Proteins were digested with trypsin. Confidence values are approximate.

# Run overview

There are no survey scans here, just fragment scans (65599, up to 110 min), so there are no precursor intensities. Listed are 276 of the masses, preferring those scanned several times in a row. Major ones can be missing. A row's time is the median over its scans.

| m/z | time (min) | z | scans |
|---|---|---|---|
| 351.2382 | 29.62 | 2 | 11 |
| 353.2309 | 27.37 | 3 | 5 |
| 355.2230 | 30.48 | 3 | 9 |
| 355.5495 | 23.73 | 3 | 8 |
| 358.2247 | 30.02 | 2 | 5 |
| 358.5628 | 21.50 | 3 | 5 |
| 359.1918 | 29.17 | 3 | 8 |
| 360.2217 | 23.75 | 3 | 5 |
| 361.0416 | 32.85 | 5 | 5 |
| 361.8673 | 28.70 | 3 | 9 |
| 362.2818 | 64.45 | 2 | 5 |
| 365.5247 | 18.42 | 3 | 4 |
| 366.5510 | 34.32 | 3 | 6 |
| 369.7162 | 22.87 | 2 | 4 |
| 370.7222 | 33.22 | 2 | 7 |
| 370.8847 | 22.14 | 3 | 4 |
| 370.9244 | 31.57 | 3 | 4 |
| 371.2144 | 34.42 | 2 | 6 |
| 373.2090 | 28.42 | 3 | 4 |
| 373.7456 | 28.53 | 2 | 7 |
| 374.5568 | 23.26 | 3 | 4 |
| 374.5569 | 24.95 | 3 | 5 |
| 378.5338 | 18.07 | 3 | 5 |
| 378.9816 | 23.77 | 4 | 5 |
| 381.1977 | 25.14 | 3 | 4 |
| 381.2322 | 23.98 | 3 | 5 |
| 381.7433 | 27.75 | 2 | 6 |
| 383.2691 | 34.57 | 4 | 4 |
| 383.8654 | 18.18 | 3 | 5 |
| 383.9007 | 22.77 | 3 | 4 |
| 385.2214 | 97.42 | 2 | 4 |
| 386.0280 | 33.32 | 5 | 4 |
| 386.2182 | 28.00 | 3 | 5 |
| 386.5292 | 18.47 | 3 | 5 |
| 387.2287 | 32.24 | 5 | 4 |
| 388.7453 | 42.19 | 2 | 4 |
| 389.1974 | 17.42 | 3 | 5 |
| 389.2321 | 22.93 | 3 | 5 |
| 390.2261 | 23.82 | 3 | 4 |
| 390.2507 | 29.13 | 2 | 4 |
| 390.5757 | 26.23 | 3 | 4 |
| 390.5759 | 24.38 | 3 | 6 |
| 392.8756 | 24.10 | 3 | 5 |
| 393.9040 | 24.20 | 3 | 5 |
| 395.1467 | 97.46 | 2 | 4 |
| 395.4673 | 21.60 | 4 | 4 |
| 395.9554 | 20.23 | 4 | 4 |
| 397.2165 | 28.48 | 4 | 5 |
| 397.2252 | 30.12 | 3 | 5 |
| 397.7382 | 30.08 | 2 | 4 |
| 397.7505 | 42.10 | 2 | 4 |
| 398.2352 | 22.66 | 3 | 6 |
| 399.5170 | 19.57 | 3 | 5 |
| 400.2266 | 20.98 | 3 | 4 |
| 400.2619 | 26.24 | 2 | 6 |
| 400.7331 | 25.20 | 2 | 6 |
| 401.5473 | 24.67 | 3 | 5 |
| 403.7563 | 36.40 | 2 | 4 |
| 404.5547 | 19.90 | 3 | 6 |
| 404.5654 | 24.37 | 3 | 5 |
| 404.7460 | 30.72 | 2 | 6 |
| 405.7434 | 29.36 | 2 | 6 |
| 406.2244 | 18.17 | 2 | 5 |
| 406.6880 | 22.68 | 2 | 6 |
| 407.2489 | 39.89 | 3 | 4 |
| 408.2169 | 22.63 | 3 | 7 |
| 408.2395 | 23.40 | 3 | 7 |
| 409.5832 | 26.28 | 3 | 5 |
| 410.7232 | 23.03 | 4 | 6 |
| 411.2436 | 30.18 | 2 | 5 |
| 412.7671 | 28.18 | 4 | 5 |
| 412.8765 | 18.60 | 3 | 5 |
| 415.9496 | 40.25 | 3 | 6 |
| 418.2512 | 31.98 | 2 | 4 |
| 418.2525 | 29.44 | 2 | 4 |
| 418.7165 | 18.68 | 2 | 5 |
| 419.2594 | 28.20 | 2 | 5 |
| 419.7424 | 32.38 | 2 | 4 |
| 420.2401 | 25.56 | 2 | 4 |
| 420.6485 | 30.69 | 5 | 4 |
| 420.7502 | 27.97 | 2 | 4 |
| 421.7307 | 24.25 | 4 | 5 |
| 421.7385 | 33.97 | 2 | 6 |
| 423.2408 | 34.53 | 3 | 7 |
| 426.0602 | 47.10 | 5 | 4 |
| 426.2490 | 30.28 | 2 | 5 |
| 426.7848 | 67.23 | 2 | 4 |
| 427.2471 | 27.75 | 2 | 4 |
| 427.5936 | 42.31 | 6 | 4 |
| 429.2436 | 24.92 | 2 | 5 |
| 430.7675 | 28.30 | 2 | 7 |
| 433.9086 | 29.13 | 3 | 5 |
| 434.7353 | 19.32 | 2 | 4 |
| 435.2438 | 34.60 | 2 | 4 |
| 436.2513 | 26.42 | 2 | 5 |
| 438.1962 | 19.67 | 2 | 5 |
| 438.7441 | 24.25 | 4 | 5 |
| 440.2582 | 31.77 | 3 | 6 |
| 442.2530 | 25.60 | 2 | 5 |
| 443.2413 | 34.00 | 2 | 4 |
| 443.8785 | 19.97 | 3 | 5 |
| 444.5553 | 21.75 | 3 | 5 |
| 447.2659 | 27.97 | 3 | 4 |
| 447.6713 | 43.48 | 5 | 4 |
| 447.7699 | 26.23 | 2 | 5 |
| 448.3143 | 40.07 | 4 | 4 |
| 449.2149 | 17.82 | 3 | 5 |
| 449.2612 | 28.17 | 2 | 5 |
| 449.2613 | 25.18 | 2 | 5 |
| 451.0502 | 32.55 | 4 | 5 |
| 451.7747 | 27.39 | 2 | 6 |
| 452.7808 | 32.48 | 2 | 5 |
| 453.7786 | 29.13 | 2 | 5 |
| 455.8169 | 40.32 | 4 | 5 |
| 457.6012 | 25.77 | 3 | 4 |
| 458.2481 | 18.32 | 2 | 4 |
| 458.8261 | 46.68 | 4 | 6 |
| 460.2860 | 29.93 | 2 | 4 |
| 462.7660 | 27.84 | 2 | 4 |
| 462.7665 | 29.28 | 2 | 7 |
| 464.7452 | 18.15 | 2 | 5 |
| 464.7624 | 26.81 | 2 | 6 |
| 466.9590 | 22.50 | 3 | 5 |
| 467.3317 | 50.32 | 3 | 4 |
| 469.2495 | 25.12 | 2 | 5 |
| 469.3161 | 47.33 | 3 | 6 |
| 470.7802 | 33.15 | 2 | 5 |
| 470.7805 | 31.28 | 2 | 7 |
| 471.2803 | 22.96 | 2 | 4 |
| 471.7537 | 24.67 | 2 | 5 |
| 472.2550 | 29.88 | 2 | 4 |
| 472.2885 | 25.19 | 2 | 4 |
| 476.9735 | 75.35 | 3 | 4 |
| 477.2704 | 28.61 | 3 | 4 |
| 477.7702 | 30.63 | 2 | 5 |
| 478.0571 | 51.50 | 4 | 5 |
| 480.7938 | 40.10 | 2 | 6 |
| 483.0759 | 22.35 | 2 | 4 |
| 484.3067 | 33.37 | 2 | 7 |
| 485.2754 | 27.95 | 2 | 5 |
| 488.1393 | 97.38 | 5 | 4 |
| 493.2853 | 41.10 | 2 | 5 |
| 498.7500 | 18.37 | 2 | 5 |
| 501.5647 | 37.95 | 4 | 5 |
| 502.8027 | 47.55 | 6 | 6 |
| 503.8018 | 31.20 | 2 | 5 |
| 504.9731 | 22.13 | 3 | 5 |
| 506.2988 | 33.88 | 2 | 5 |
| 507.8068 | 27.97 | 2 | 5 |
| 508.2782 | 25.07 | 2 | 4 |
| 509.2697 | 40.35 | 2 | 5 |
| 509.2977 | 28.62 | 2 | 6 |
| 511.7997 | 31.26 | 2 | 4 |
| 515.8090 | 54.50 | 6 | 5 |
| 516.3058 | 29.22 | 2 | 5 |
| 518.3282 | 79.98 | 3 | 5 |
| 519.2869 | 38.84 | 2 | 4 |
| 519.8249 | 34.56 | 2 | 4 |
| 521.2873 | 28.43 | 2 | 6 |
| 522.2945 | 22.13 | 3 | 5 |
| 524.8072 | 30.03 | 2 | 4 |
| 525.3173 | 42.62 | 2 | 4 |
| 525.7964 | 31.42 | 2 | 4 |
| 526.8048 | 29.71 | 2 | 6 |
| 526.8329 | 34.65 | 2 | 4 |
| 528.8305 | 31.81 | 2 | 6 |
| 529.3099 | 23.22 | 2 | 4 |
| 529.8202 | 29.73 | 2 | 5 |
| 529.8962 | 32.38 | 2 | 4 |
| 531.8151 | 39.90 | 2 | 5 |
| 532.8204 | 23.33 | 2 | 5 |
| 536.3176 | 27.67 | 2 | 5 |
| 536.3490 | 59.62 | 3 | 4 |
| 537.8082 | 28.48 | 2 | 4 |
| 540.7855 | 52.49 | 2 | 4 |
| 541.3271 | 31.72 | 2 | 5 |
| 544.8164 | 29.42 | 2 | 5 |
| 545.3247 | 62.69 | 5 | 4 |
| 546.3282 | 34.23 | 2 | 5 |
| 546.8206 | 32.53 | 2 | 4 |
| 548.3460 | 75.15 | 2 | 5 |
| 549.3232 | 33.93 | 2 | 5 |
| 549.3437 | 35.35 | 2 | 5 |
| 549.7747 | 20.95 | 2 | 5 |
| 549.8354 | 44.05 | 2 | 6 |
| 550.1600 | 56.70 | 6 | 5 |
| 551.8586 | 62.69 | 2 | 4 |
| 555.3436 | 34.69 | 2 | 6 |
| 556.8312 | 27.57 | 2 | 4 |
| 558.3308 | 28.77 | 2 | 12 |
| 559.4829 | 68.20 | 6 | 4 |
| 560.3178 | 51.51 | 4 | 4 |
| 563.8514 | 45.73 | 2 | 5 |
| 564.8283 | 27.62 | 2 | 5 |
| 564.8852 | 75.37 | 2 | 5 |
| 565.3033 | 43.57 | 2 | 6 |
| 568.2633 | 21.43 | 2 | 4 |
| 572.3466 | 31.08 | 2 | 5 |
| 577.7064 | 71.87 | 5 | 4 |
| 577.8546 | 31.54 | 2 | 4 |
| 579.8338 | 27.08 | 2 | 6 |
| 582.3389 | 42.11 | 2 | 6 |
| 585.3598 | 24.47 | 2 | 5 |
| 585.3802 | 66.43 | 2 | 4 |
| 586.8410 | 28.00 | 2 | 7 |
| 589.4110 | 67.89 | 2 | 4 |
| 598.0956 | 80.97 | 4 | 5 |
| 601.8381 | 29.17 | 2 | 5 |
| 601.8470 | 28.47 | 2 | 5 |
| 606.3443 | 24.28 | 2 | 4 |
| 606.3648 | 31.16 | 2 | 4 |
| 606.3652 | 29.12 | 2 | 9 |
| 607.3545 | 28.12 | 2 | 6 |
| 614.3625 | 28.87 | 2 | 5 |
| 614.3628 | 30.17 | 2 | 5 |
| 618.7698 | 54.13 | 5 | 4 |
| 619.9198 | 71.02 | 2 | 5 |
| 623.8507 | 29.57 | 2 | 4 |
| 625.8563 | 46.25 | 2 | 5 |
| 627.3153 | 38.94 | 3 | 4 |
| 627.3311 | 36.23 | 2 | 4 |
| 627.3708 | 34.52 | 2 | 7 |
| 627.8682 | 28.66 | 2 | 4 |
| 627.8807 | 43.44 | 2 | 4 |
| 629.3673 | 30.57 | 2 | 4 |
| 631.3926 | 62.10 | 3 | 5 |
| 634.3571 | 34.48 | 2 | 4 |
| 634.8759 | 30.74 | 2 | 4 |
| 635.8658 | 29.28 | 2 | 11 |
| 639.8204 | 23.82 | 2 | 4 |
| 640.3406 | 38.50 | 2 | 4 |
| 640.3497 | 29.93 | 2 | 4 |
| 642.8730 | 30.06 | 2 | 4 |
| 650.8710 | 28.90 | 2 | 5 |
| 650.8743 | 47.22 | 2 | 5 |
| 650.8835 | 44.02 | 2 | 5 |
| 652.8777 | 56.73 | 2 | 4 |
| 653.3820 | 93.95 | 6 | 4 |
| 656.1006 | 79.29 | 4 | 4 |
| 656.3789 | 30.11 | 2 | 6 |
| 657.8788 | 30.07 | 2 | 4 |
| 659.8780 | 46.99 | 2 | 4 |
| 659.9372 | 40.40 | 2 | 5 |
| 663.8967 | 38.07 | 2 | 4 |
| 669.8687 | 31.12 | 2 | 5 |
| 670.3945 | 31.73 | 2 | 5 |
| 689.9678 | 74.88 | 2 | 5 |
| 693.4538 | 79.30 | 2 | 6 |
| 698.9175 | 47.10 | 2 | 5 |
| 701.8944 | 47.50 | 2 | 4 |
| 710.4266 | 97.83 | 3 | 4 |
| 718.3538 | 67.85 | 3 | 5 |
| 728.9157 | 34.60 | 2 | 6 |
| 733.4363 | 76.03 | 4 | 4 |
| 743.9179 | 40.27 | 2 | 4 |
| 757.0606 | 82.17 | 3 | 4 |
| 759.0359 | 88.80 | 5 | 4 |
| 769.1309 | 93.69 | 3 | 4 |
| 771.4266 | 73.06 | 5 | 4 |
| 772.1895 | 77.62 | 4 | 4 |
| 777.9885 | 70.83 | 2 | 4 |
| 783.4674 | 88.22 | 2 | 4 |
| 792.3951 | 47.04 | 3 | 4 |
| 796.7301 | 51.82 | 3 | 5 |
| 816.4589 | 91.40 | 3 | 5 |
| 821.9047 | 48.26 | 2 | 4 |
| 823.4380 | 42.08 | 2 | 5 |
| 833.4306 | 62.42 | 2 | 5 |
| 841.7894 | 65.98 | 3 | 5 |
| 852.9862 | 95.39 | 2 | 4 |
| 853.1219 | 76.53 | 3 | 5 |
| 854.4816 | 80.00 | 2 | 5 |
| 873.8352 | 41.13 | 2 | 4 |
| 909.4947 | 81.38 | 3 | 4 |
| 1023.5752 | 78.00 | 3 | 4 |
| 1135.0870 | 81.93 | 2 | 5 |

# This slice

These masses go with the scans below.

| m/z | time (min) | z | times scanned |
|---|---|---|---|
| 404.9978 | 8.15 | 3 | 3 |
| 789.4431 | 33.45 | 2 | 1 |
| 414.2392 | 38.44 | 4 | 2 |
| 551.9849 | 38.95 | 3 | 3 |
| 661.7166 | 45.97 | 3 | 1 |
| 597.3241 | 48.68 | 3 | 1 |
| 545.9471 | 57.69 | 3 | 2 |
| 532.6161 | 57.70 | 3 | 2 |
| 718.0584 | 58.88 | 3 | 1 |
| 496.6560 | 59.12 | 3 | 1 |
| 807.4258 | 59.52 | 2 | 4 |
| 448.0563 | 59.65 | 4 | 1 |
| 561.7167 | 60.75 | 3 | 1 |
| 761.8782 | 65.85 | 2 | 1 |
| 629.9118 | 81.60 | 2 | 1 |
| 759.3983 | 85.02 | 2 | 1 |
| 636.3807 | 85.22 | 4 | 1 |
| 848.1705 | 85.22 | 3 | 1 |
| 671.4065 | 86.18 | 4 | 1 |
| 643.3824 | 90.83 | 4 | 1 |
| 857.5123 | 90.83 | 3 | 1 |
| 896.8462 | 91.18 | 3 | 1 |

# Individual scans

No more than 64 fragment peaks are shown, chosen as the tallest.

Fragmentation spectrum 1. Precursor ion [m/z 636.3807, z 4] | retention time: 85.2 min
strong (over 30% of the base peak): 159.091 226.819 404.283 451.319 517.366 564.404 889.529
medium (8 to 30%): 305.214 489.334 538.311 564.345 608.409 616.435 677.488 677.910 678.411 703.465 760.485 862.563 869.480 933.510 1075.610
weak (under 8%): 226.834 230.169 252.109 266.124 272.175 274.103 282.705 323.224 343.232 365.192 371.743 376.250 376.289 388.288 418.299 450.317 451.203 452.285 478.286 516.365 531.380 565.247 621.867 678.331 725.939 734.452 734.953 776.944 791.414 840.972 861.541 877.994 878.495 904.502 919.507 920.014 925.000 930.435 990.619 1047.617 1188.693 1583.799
Leading candidate: [+304.2071]-VIVSGEWLLNHQGQLIK[+304.2071], 99%
Marked peaks: y1 (451.319); b6 (889.529); b2 (517.366); y2 (564.404); imm W (159.091); b1 (404.283); b3 (616.435); y3 (677.488); b14 2+ (933.510); y5 (862.563); b5 (760.485); y9 2+ M+1 (678.411); b7 (1075.610); b4 (703.465); y9 2+ (677.910); y7 2+ (564.345); b13 2+ (869.480); cleaved tag (305.214); y10 2+ M+1 (734.953); y6 (990.619); y10 2+ (734.452); internal-LNH (365.192); b12 2+ (840.972); b11 2+ (776.944); internal-SGE (274.103); y10-NH3 2+ (725.939); internal-NH (252.109); y2 2+ (282.705); internal-HQ (266.124); a1 (376.289); a6 (861.541); b14-NH3 2+ (925.000); b8 (1188.693); a7 (1047.617); internal-HQGQ (451.203)

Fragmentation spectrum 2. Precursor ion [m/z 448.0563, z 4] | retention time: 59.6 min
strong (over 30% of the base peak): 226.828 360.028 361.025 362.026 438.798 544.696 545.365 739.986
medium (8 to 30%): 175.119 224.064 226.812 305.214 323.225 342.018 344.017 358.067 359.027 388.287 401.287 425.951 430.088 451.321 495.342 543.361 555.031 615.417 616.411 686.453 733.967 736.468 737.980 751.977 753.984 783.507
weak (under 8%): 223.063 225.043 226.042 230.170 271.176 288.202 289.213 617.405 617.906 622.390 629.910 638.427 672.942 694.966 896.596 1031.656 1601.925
Leading candidate: [+304.2071]-RK[+304.2071]LPATIILR, 99%
Marked peaks: b2-NH3 2+ (438.798); y1 (175.119); y7 (783.507); b3-NH3 2+ (495.342); y3 (401.287); y5 (615.417); b6 3+ (425.951); cleaved tag (305.214); y6 (686.453); b6 2+ (638.427); y2-NH3 (271.176); y8 (896.596); y2 (288.202); b7 2+ (694.966); b6-NH3 2+ (629.910)

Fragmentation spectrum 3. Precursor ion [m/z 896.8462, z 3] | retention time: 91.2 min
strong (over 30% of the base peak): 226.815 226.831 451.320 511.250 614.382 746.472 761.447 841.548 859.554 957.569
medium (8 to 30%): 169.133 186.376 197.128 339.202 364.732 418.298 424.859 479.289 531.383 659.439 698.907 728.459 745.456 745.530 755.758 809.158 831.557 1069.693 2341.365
Leading candidate: [+304.2071]-LLQSLPLQGDFSGAPVFYK[+304.2071], 99%
Marked peaks: b5 (859.554); y5 (957.569); b4 (746.472); y3 (761.447); y1 (451.320); internal-PLQGD (511.250); y2 (614.382); b5-H2O (841.548); internal-PLQ (339.202); b3 (659.439); b7 (1069.693); b4-H2O (728.459); b2 (531.383); b1 (418.298); internal-PV-CO (169.133); a5 (831.557); internal-PV (197.128); y5 2+ (479.289)

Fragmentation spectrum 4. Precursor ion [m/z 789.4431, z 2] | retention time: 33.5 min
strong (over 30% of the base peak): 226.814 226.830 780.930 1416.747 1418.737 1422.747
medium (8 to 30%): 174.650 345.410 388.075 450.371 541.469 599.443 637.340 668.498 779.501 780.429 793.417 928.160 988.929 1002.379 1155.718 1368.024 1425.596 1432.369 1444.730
Leading candidate: unassigned

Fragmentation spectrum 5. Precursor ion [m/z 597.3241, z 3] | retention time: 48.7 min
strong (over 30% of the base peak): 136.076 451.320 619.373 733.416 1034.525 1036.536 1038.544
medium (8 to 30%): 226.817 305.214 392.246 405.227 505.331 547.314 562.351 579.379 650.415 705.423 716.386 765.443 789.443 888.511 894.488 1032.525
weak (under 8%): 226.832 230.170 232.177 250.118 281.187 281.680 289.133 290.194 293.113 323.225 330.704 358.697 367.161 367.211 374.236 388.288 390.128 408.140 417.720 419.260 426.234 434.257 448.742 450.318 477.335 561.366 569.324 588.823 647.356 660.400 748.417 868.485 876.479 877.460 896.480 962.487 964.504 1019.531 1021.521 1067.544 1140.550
Leading candidate: [+304.2071]-SLNNYEDAQK[+304.2071], 99%
Marked peaks: b4 (733.416); y1 (451.320); imm Y (136.076); b3 (619.373); b1 (392.246); y2 (579.379); b2 (505.331); y4 (765.443); y2-NH3 (562.351); y3 (650.415); cleaved tag (305.214); y5 (894.488); b4-NH3 (716.386); a4 (705.423); b5 (896.480); y2-NH3 2+ (281.680); y4-NH3 (748.417); y2 2+ (290.194); a2 (477.335); internal-YE (293.113); b7 (1140.550); internal-YED (408.140); a5 (868.485); y2-H2O (561.366); internal-YED-H2O (390.128); y5-H2O (876.479); y5-NH3 (877.460)

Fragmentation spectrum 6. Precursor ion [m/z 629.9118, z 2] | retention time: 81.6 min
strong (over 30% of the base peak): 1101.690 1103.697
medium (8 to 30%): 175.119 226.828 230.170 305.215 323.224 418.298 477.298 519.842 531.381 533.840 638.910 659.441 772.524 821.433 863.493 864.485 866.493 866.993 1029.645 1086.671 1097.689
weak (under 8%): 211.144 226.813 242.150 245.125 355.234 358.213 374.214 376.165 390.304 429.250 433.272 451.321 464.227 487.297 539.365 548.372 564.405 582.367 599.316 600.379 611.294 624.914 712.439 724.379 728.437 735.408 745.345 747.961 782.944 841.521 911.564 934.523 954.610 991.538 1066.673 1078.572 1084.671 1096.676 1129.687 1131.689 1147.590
Leading candidate: [+304.2071]-LIQILQAR, 99%
Marked peaks: b1 (418.298); b3 (659.441); y1 (175.119); b4 (772.524); cleaved tag (305.215); b2 (531.381); a1 (390.304); y7 (841.521); y6 (728.437); y4 (487.297); y5 (600.379); y3 (374.214)

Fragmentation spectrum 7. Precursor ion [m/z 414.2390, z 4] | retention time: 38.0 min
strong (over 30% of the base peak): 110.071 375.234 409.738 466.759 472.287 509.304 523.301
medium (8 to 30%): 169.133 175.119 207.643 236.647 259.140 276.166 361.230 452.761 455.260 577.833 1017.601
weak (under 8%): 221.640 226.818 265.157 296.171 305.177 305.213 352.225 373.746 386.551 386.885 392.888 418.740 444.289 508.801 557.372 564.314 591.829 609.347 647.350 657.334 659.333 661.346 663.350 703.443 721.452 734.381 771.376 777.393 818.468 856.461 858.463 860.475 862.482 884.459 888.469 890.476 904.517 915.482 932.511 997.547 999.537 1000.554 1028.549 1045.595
Leading candidate: [+304.2071]-RIEN[+0.9840]GGLHPVTR, 99%
Marked peaks: y4 (472.287); imm H (110.071); b4 2+ (409.738); b7 2+ (523.301); y3 (375.234); b6 2+ (466.759); y4 2+ (236.647); y2 (276.166); y1 (175.119); y4-NH3 (455.260); a7 (1017.601); y2-NH3 (259.140); b3 2+ (352.225); b6 (932.511); y8 2+ (418.740); y5 2+ (305.177); b7 (1045.595); cleaved tag (305.213); b8 2+ (591.829); b4 (818.468); y5 (609.347); b5-NH3 (858.463); b2-NH3 (557.372); y5-H2O 2+ (296.171); b6-NH3 (915.482); b3 (703.443); a6 (904.517)

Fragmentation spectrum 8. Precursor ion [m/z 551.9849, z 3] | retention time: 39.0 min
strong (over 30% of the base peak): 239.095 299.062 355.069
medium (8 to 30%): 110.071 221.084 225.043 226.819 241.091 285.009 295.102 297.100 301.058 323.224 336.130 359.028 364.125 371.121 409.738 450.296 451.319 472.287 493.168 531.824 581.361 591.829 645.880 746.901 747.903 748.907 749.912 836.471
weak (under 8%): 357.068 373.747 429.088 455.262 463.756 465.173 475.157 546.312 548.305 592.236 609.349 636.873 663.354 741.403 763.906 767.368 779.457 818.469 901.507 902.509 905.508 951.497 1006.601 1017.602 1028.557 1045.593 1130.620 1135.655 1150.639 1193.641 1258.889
Same neutral mass as scan 7, in a different charge state. The peaks in common include that scan's b4, b4 2+, b7, b8 2+, y4 and y5.
Leading candidate: [+304.2071]-RIEN[+0.9840]GGLHPVTR, 99%
Marked peaks: y8 (836.471); b4 2+ (409.738); imm H (110.071); y4 (472.287); b8 2+ (591.829); a7 (1017.602); y4-NH3 (455.262); precursor-NH3 3+ (546.312); b7 (1045.593); b4 (818.469); y9 (951.497); y5 (609.349); y7 (779.457); b7-NH3 (1028.557)

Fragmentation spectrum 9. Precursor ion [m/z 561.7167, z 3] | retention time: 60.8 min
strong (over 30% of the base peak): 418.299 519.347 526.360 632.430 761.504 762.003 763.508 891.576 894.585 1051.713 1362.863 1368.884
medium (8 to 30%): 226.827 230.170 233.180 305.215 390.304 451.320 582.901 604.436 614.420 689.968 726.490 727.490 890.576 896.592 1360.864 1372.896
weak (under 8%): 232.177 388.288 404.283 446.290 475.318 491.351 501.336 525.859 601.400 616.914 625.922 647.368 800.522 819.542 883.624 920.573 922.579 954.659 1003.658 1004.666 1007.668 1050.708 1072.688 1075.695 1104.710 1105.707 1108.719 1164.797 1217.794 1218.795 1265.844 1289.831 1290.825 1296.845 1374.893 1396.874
Leading candidate: [+304.2071]-LTIPAK[+304.2071]K[+304.2071], 99%
Marked peaks: y4 2+ (526.360); y4 (1051.713); b3 (632.430); b2 (519.347); b1 (418.299); y1 (451.320); cleaved tag (305.215); a1 (390.304); b3-H2O (614.420); a3 (604.436); y5 2+ (582.901); b2-H2O (501.336); b6 2+ (616.914); internal-PAK[+304.2071] (601.400); y6 (1265.844); b5 (800.522); y3 (954.659); y2 (883.624); a2 (491.351); y5 (1164.797)

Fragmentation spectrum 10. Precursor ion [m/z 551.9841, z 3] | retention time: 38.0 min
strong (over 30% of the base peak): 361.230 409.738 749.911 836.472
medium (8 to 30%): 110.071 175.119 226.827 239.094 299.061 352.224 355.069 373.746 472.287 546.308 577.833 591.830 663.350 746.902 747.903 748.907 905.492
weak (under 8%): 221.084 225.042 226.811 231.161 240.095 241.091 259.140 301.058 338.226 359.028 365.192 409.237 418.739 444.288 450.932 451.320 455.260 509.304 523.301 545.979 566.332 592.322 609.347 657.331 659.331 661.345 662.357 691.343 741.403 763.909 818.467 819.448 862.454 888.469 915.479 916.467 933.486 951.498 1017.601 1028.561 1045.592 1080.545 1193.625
Same precursor as scan 8. The peaks in common include scan 8's b4, b4 2+, b7, b8 2+, y4, y5, y8 and y9.
Leading candidate: [+304.2071]-RIEN[+0.9840]GGLHPVTR, 99%
Marked peaks: b4 2+ (409.738); y8 (836.472); y4 (472.287); b8 2+ (591.830); imm H (110.071); b3 2+ (352.224); y1 (175.119); precursor-NH3 3+ (546.308); y9 (951.498); y8-NH3 (819.448); precursor-H2O 3+ (545.979); b7 2+ (523.301); y4-NH3 (455.260); internal-GGLH (365.192); y5 (609.347); b4 (818.467); y9-H2O (933.486); y5-NH3 (592.322); y11 (1193.625); b7 (1045.592); a7 (1017.601); y10 (1080.545); b1 2+ (231.161); y2-NH3 (259.140); y8 2+ (418.739); b6-NH3 (915.479); b7-NH3 (1028.561)

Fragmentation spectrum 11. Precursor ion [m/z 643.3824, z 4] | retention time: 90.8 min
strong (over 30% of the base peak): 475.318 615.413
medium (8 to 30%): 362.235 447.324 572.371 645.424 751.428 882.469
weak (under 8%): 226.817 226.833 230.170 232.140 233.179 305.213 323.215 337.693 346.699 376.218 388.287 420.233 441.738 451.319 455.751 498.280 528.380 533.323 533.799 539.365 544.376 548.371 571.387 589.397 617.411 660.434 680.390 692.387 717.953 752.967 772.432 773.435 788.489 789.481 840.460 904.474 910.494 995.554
Leading candidate: [+304.2071]-DLFAMIAAEAGVK[+304.2071]PPK[+304.2071], 99%
Marked peaks: b4 (751.428); b5 (882.469); y3 (645.424); y6 2+ (617.411); y1 (451.319); cleaved tag (305.213); y4 2+ (539.365); b3 (680.390); y2 (548.371); b2 (533.323); b6 (995.554); y3 2+ (323.215); y9 2+ (752.967); y10 2+ (788.489)

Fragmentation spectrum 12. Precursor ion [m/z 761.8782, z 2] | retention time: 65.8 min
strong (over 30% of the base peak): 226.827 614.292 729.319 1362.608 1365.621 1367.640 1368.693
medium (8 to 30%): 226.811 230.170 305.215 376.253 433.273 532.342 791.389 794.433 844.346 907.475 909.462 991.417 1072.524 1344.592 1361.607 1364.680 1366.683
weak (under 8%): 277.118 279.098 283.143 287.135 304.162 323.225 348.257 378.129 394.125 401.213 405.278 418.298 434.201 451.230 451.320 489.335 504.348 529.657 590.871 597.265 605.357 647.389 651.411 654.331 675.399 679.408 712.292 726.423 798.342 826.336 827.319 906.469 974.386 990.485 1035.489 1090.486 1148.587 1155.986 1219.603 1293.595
Leading candidate: [+304.2071]-QVFN[+0.9840]DYFER, 99%
Marked peaks: y5 (729.319); y4 (614.292); y6 (844.346); b5 (909.462); b1 (433.273); b2 (532.342); b4 (794.433); b6 (1072.524); cleaved tag (305.215); y7 (991.417); y2-NH3 (287.135); b3 (679.408); y8 (1090.486); y6-H2O (826.336); a1 (405.278); y6-NH3 (827.319); b7 (1219.603); y3-NH3 (434.201); y5-NH3 (712.292); a2 (504.348); y2 (304.162); internal-N[+0.9840]DY (394.125); y4-NH3 (597.265); internal-FE (277.118); internal-DY (279.098); y3 (451.230); internal-FN[+0.9840]D (378.129); a3 (651.411); y7-NH3 (974.386)

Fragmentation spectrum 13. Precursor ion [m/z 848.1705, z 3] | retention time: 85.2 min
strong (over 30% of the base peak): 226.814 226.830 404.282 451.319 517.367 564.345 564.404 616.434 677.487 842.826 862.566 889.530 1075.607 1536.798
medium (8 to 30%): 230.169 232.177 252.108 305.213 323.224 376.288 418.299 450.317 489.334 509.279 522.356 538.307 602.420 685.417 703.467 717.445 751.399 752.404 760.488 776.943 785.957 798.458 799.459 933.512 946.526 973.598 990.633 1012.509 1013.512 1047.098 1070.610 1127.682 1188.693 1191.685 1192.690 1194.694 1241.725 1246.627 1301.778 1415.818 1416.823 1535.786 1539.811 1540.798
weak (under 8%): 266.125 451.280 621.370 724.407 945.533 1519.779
The same neutral mass as scan 1, at another charge and at about the same time. Shared peaks include that scan's b11 2+, b14 2+, y1, y2, y3, y5, y6 and y7 2+.
Leading candidate: [+304.2071]-VIVSGEWLLNHQGQLIK[+304.2071], 99%
Marked peaks: y1 (451.319); b6 (889.530); y5 (862.566); b1 (404.282); y2 (564.404); b2 (517.367); b7 (1075.607); y3 (677.487); y7 2+ (564.345); b3 (616.434); cleaved tag (305.213); y6 (990.633); b8 (1188.693); y7 (1127.682); b11 2+ (776.943); b9 (1301.778); y6-NH3 (973.598); b10 M+1 (1416.823); b14 2+ (933.512); b4 (703.467); b10 (1415.818); y8 (1241.725); a1 (376.288); b5 (760.488); internal-NH (252.108); y8 2+ (621.370); internal-HQ (266.125)

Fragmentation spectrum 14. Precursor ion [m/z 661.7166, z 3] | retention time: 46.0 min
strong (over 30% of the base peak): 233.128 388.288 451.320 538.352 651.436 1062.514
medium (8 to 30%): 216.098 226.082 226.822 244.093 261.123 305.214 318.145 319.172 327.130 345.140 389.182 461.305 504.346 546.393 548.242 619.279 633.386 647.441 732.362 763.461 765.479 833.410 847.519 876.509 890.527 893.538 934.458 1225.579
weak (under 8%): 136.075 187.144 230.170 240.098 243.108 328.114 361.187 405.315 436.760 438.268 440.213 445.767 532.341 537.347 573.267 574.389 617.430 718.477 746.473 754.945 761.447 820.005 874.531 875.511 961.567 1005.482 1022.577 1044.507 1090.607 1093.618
Leading candidate: NETLK[+304.2071]AEQNLSK[+304.2071], 99%
Marked peaks: y2 (538.352); y1 (451.320); y3 (651.436); y4 (765.479); b2 (244.093); cleaved tag (305.214); internal-TLK[+304.2071] (647.441); b3-H2O (327.130); b3 (345.140); y5 (893.538); b5 (890.527); y5-NH3 (876.509); internal-K[+304.2071]A (504.346); b2-H2O (226.082); y8 2+ (763.461); a2 (216.098); internal-LK[+304.2071] (546.393); internal-K[+304.2071]AE (633.386); internal-TLK[+304.2071]A (718.477); y7 (1093.618); b5 2+ (445.767); y6 (1022.577); b4-H2O (440.213); b6 (961.567); b7 (1090.607); internal-K[+304.2071]AEQ (761.447); internal-QN (243.108); y9 2+ (820.005); internal-LK[+304.2071]AE (746.473); y8-NH3 2+ (754.945); b5-H2O 2+ (436.760); internal-LK[+304.2071]A (617.430); y5-H2O 2+ (438.268); b3-NH3 (328.114)

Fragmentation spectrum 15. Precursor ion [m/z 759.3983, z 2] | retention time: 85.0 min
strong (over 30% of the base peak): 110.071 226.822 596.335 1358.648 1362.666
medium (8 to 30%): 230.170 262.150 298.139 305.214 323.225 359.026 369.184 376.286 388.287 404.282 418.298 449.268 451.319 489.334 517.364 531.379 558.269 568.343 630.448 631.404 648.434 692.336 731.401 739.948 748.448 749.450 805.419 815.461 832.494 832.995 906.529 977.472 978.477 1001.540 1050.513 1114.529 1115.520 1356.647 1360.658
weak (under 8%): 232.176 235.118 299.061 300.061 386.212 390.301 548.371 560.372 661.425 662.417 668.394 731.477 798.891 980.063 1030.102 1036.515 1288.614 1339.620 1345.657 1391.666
Leading candidate: [+304.2071]-YSLFWMPNR, 80%
Marked peaks: b4 (815.461); cleaved tag (305.214); y3-NH3 (369.184); b5 (1001.540); y8 (1050.513); y3 (386.212); b3 (668.394)

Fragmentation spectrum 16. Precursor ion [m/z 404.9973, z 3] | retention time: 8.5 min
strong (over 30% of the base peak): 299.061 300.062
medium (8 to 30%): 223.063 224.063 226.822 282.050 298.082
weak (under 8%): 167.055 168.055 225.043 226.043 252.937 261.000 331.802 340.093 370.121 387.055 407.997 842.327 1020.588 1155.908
Leading candidate: no reliable match

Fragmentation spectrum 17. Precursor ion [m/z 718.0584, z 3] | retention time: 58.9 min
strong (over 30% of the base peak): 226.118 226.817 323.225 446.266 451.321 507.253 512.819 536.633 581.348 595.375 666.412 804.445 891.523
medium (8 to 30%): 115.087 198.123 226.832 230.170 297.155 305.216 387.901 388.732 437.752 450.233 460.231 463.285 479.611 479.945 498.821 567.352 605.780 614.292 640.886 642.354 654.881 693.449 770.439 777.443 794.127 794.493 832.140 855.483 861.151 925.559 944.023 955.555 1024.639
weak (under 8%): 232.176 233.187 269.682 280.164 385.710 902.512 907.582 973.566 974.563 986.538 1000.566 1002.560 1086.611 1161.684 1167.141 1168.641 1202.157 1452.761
Leading candidate: [+304.2071]-HAEQENMTLTELK[+304.2071], 99%
Marked peaks: y1 (451.321); b6 2+ (507.253); y4 (794.493); b8-H2O 2+ (614.292); b5 2+ (450.233); b3 (642.354); y3 (693.449); cleaved tag (305.216); b4 2+ (385.710); y5 (907.582)

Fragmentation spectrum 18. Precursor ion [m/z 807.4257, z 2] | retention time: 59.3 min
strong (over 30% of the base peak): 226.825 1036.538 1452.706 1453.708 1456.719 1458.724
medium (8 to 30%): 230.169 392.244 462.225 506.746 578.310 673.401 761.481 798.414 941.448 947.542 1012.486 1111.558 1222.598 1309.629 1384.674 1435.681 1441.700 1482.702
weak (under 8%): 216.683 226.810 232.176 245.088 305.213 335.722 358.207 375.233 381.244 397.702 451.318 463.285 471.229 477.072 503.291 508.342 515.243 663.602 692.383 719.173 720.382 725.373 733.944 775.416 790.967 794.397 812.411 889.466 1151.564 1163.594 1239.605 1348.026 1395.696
Leading candidate: [+304.2071]-SADFSEAVQTVR, 99%
Marked peaks: y9 (1036.538); b7 (1012.486); b3 (578.310); y6 (673.401); b8 (1111.558); b6 (941.448); b1 (392.244); y11 (1222.598); precursor-H2O 2+ (798.414); b4 (725.373); y10 (1151.564); cleaved tag (305.213); b5 (812.411); y8 (889.466); b5-H2O (794.397); b9 (1239.605); y4 (503.291); b2 (463.285); y3 (375.233); y3-NH3 (358.207)

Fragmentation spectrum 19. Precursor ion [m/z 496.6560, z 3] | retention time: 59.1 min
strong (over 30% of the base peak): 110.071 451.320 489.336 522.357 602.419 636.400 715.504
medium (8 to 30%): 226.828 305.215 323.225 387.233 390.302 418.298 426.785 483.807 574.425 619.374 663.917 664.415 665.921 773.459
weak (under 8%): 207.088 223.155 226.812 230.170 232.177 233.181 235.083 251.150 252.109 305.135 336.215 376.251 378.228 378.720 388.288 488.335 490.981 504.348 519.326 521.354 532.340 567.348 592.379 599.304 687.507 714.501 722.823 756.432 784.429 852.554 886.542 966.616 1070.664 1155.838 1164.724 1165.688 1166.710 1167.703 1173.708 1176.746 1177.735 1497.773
Leading candidate: [+304.2071]-IAILHNAK[+304.2071], 99%
Marked peaks: b3 (602.419); b4 (715.504); b2 (489.336); imm H (110.071); y3 (636.400); y2 (522.357); y1 (451.320); b1 (418.298); y4 2+ (387.233); y4 (773.459); cleaved tag (305.215); b5 2+ (426.785); y3-NH3 (619.374); a3 (574.425); b6 2+ (483.807); a1 (390.302); internal-HN (252.109); y4-NH3 2+ (378.720); y5 (886.542); a4 (687.507); y4-NH3 (756.432); internal-LH (251.150); b7 2+ (519.326); precursor-NH3 3+ (490.981); internal-LH-CO (223.155); y7 (1070.664); y2-H2O (504.348)

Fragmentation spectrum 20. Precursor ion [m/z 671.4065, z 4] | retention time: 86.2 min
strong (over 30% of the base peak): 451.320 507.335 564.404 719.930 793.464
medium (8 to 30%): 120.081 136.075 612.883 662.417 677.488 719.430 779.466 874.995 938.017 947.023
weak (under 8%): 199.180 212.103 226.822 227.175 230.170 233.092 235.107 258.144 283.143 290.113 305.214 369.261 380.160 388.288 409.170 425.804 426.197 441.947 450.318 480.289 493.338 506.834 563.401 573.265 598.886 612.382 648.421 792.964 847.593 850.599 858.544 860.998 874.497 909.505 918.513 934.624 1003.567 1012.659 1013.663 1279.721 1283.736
Leading candidate: [+304.2071]-K[+304.2071]LYPNVDFYSGIILK[+304.2071], 99%
Marked peaks: b7 2+ (719.930); y2 (564.404); b8 2+ (793.464); y1 (451.320); b3 2+ (507.335); b5 2+ (612.883); y3 (677.488); b11-H2O 2+ (938.017); b6 2+ (662.417); b11 2+ (947.023); imm Y (136.075); b9 2+ (874.995); imm F (120.081); b2 2+ (425.804); b3 (1013.663); internal-PNVD (426.197); b10 2+ (918.513); b10-H2O 2+ (909.505); y5 (847.593); internal-II-CO (199.180); b2 (850.599); y6 (934.624); b1 2+ (369.261); cleaved tag (305.214); internal-SGI (258.144); internal-PN (212.103); b12 2+ (1003.567); internal-II (227.175); internal-PNVDF (573.265)

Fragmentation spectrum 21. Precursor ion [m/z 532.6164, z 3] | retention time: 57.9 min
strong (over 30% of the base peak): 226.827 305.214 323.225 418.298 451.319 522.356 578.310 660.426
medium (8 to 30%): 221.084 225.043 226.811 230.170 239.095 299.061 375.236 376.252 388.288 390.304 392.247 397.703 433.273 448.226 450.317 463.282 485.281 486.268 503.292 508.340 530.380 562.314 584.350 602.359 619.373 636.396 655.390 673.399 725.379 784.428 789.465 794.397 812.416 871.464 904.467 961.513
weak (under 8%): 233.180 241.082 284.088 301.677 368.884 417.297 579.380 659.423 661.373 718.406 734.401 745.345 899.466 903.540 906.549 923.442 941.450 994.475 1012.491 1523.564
Leading candidate: [+304.2071]-SADFSE[-18.0106]AVQTVR, 35%; alternatively [+304.2071]-SADFS[-18.0106]EAVQTVR, 35%
The peaks do not settle the modification site.
Marked peaks under the best match: b3 (578.310); cleaved tag (305.214); y4-H2O (485.281); y7 (784.428); b5-H2O (794.397); b4 (725.379); y6-H2O (655.390); b2 (463.282); y4 (503.292); y6 (673.399); y5-H2O (584.350); y5 (602.359); y8 (871.464); b5 (812.416); b1 (392.247); y4-NH3 (486.268); y3 (375.236); b6 (923.442); b7 (994.475)

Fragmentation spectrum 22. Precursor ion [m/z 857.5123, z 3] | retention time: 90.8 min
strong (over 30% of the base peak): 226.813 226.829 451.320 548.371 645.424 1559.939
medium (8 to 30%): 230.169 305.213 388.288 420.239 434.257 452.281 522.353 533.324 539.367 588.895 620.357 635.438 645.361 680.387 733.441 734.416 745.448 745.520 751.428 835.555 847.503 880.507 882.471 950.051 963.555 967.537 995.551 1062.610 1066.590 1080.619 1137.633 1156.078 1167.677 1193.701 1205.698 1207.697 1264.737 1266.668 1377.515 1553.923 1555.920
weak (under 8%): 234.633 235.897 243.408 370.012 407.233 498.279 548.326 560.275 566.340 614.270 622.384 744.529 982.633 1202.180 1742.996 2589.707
Same neutral mass as scan 11, at another charge and at about the same time. Shared peaks include scan 11's b3, b4, b5, b6, y1, y2, y3 and y4 2+.
Leading candidate: [+304.2071]-DLFAMIAAEAGVK[+304.2071]PPK[+304.2071], 99%
Marked peaks: y3 (645.424); y1 (451.320); y2 (548.371); b5 (882.471); b4 (751.428); b13 2+ (963.555); cleaved tag (305.213); b2 (533.324); y4 2+ (539.367); b1 (420.239); b6 (995.551); b8 (1137.633); b3 (680.387); b7 (1066.590); y5 2+ (588.895); b9 (1266.668)
Probable second peptide in the scan: [+304.2071]-EVSLFSILAK[+304.2071]/2 at m/z 858.04, with y2 (522.353); b3 (620.357); y3 (635.438); b4 (733.441); y5 (835.555); b5 (880.507); b6 (967.537); b7 (1080.619); b8 (1193.701); b9 (1264.737)

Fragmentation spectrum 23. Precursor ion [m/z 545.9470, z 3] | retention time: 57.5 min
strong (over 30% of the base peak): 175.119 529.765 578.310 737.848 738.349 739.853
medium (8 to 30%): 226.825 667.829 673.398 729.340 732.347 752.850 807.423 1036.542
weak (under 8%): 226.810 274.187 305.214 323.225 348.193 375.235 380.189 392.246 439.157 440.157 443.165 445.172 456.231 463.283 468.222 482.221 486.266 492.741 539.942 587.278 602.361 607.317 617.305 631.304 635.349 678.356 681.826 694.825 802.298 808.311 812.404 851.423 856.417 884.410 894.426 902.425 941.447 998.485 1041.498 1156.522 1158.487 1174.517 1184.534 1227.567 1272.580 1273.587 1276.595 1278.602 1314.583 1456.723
Compared with scan 18, this peptide measures about 21.98 Da heavier. Shared peaks include scan 18's b1, b2, b3, b5, y3 and y6.
Leading candidate: [+304.2071]-SADFSEAVQTVR with a sodium ion in place of a proton (+21.982 Da); the site is not settled, 90%
Marked peaks: y9 2+ (529.765); b3 (578.310); y1 (175.119); y6 (673.398); y8-NH3 (894.426); precursor-H2O 3+ (539.942); y10 2+ (587.278); b2 (463.283); b1 (392.246); y2 (274.187); cleaved tag (305.214); y3 (375.235); y10-NH3 (1156.522); y9-NH3 (1041.498); y5 (602.361); y8 2+ (456.231); y11-NH3 (1227.567); y4-NH3 (486.266); b5 (812.404)

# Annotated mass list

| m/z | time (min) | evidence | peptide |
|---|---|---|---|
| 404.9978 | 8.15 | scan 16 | unknown |
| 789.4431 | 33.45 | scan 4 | unknown |
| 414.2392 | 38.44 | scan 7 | [+304.2071]-RIEN[+0.9840]GGLHPVTR |
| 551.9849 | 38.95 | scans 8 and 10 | [+304.2071]-RIEN[+0.9840]GGLHPVTR |
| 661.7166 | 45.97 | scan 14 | NETLK[+304.2071]AEQNLSK[+304.2071] |
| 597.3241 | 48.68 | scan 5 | [+304.2071]-SLNNYEDAQK[+304.2071] |
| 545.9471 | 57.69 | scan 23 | [+304.2071]-SADFSEAVQTVR plus a sodium ion in place of a proton (+21.982 Da), site not determined |
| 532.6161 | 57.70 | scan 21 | [+304.2071]-SADFSE[-18.0106]AVQTVR (only a guess) |
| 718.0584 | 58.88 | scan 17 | [+304.2071]-HAEQENMTLTELK[+304.2071] |
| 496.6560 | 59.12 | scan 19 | [+304.2071]-IAILHNAK[+304.2071] |
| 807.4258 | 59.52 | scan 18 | [+304.2071]-SADFSEAVQTVR |
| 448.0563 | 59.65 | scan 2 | [+304.2071]-RK[+304.2071]LPATIILR |
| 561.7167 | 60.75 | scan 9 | [+304.2071]-LTIPAK[+304.2071]K[+304.2071] |
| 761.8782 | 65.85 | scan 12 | [+304.2071]-QVFN[+0.9840]DYFER |
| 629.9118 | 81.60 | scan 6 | [+304.2071]-LIQILQAR |
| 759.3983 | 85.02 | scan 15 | [+304.2071]-YSLFWMPNR (uncertain) |
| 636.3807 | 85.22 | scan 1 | [+304.2071]-VIVSGEWLLNHQGQLIK[+304.2071] |
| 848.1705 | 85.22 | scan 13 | [+304.2071]-VIVSGEWLLNHQGQLIK[+304.2071] |
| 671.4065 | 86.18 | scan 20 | [+304.2071]-K[+304.2071]LYPNVDFYSGIILK[+304.2071] |
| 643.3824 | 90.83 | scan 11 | [+304.2071]-DLFAMIAAEAGVK[+304.2071]PPK[+304.2071] |
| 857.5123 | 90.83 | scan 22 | [+304.2071]-DLFAMIAAEAGVK[+304.2071]PPK[+304.2071] |
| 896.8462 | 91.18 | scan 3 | [+304.2071]-LLQSLPLQGDFSGAPVFYK[+304.2071] |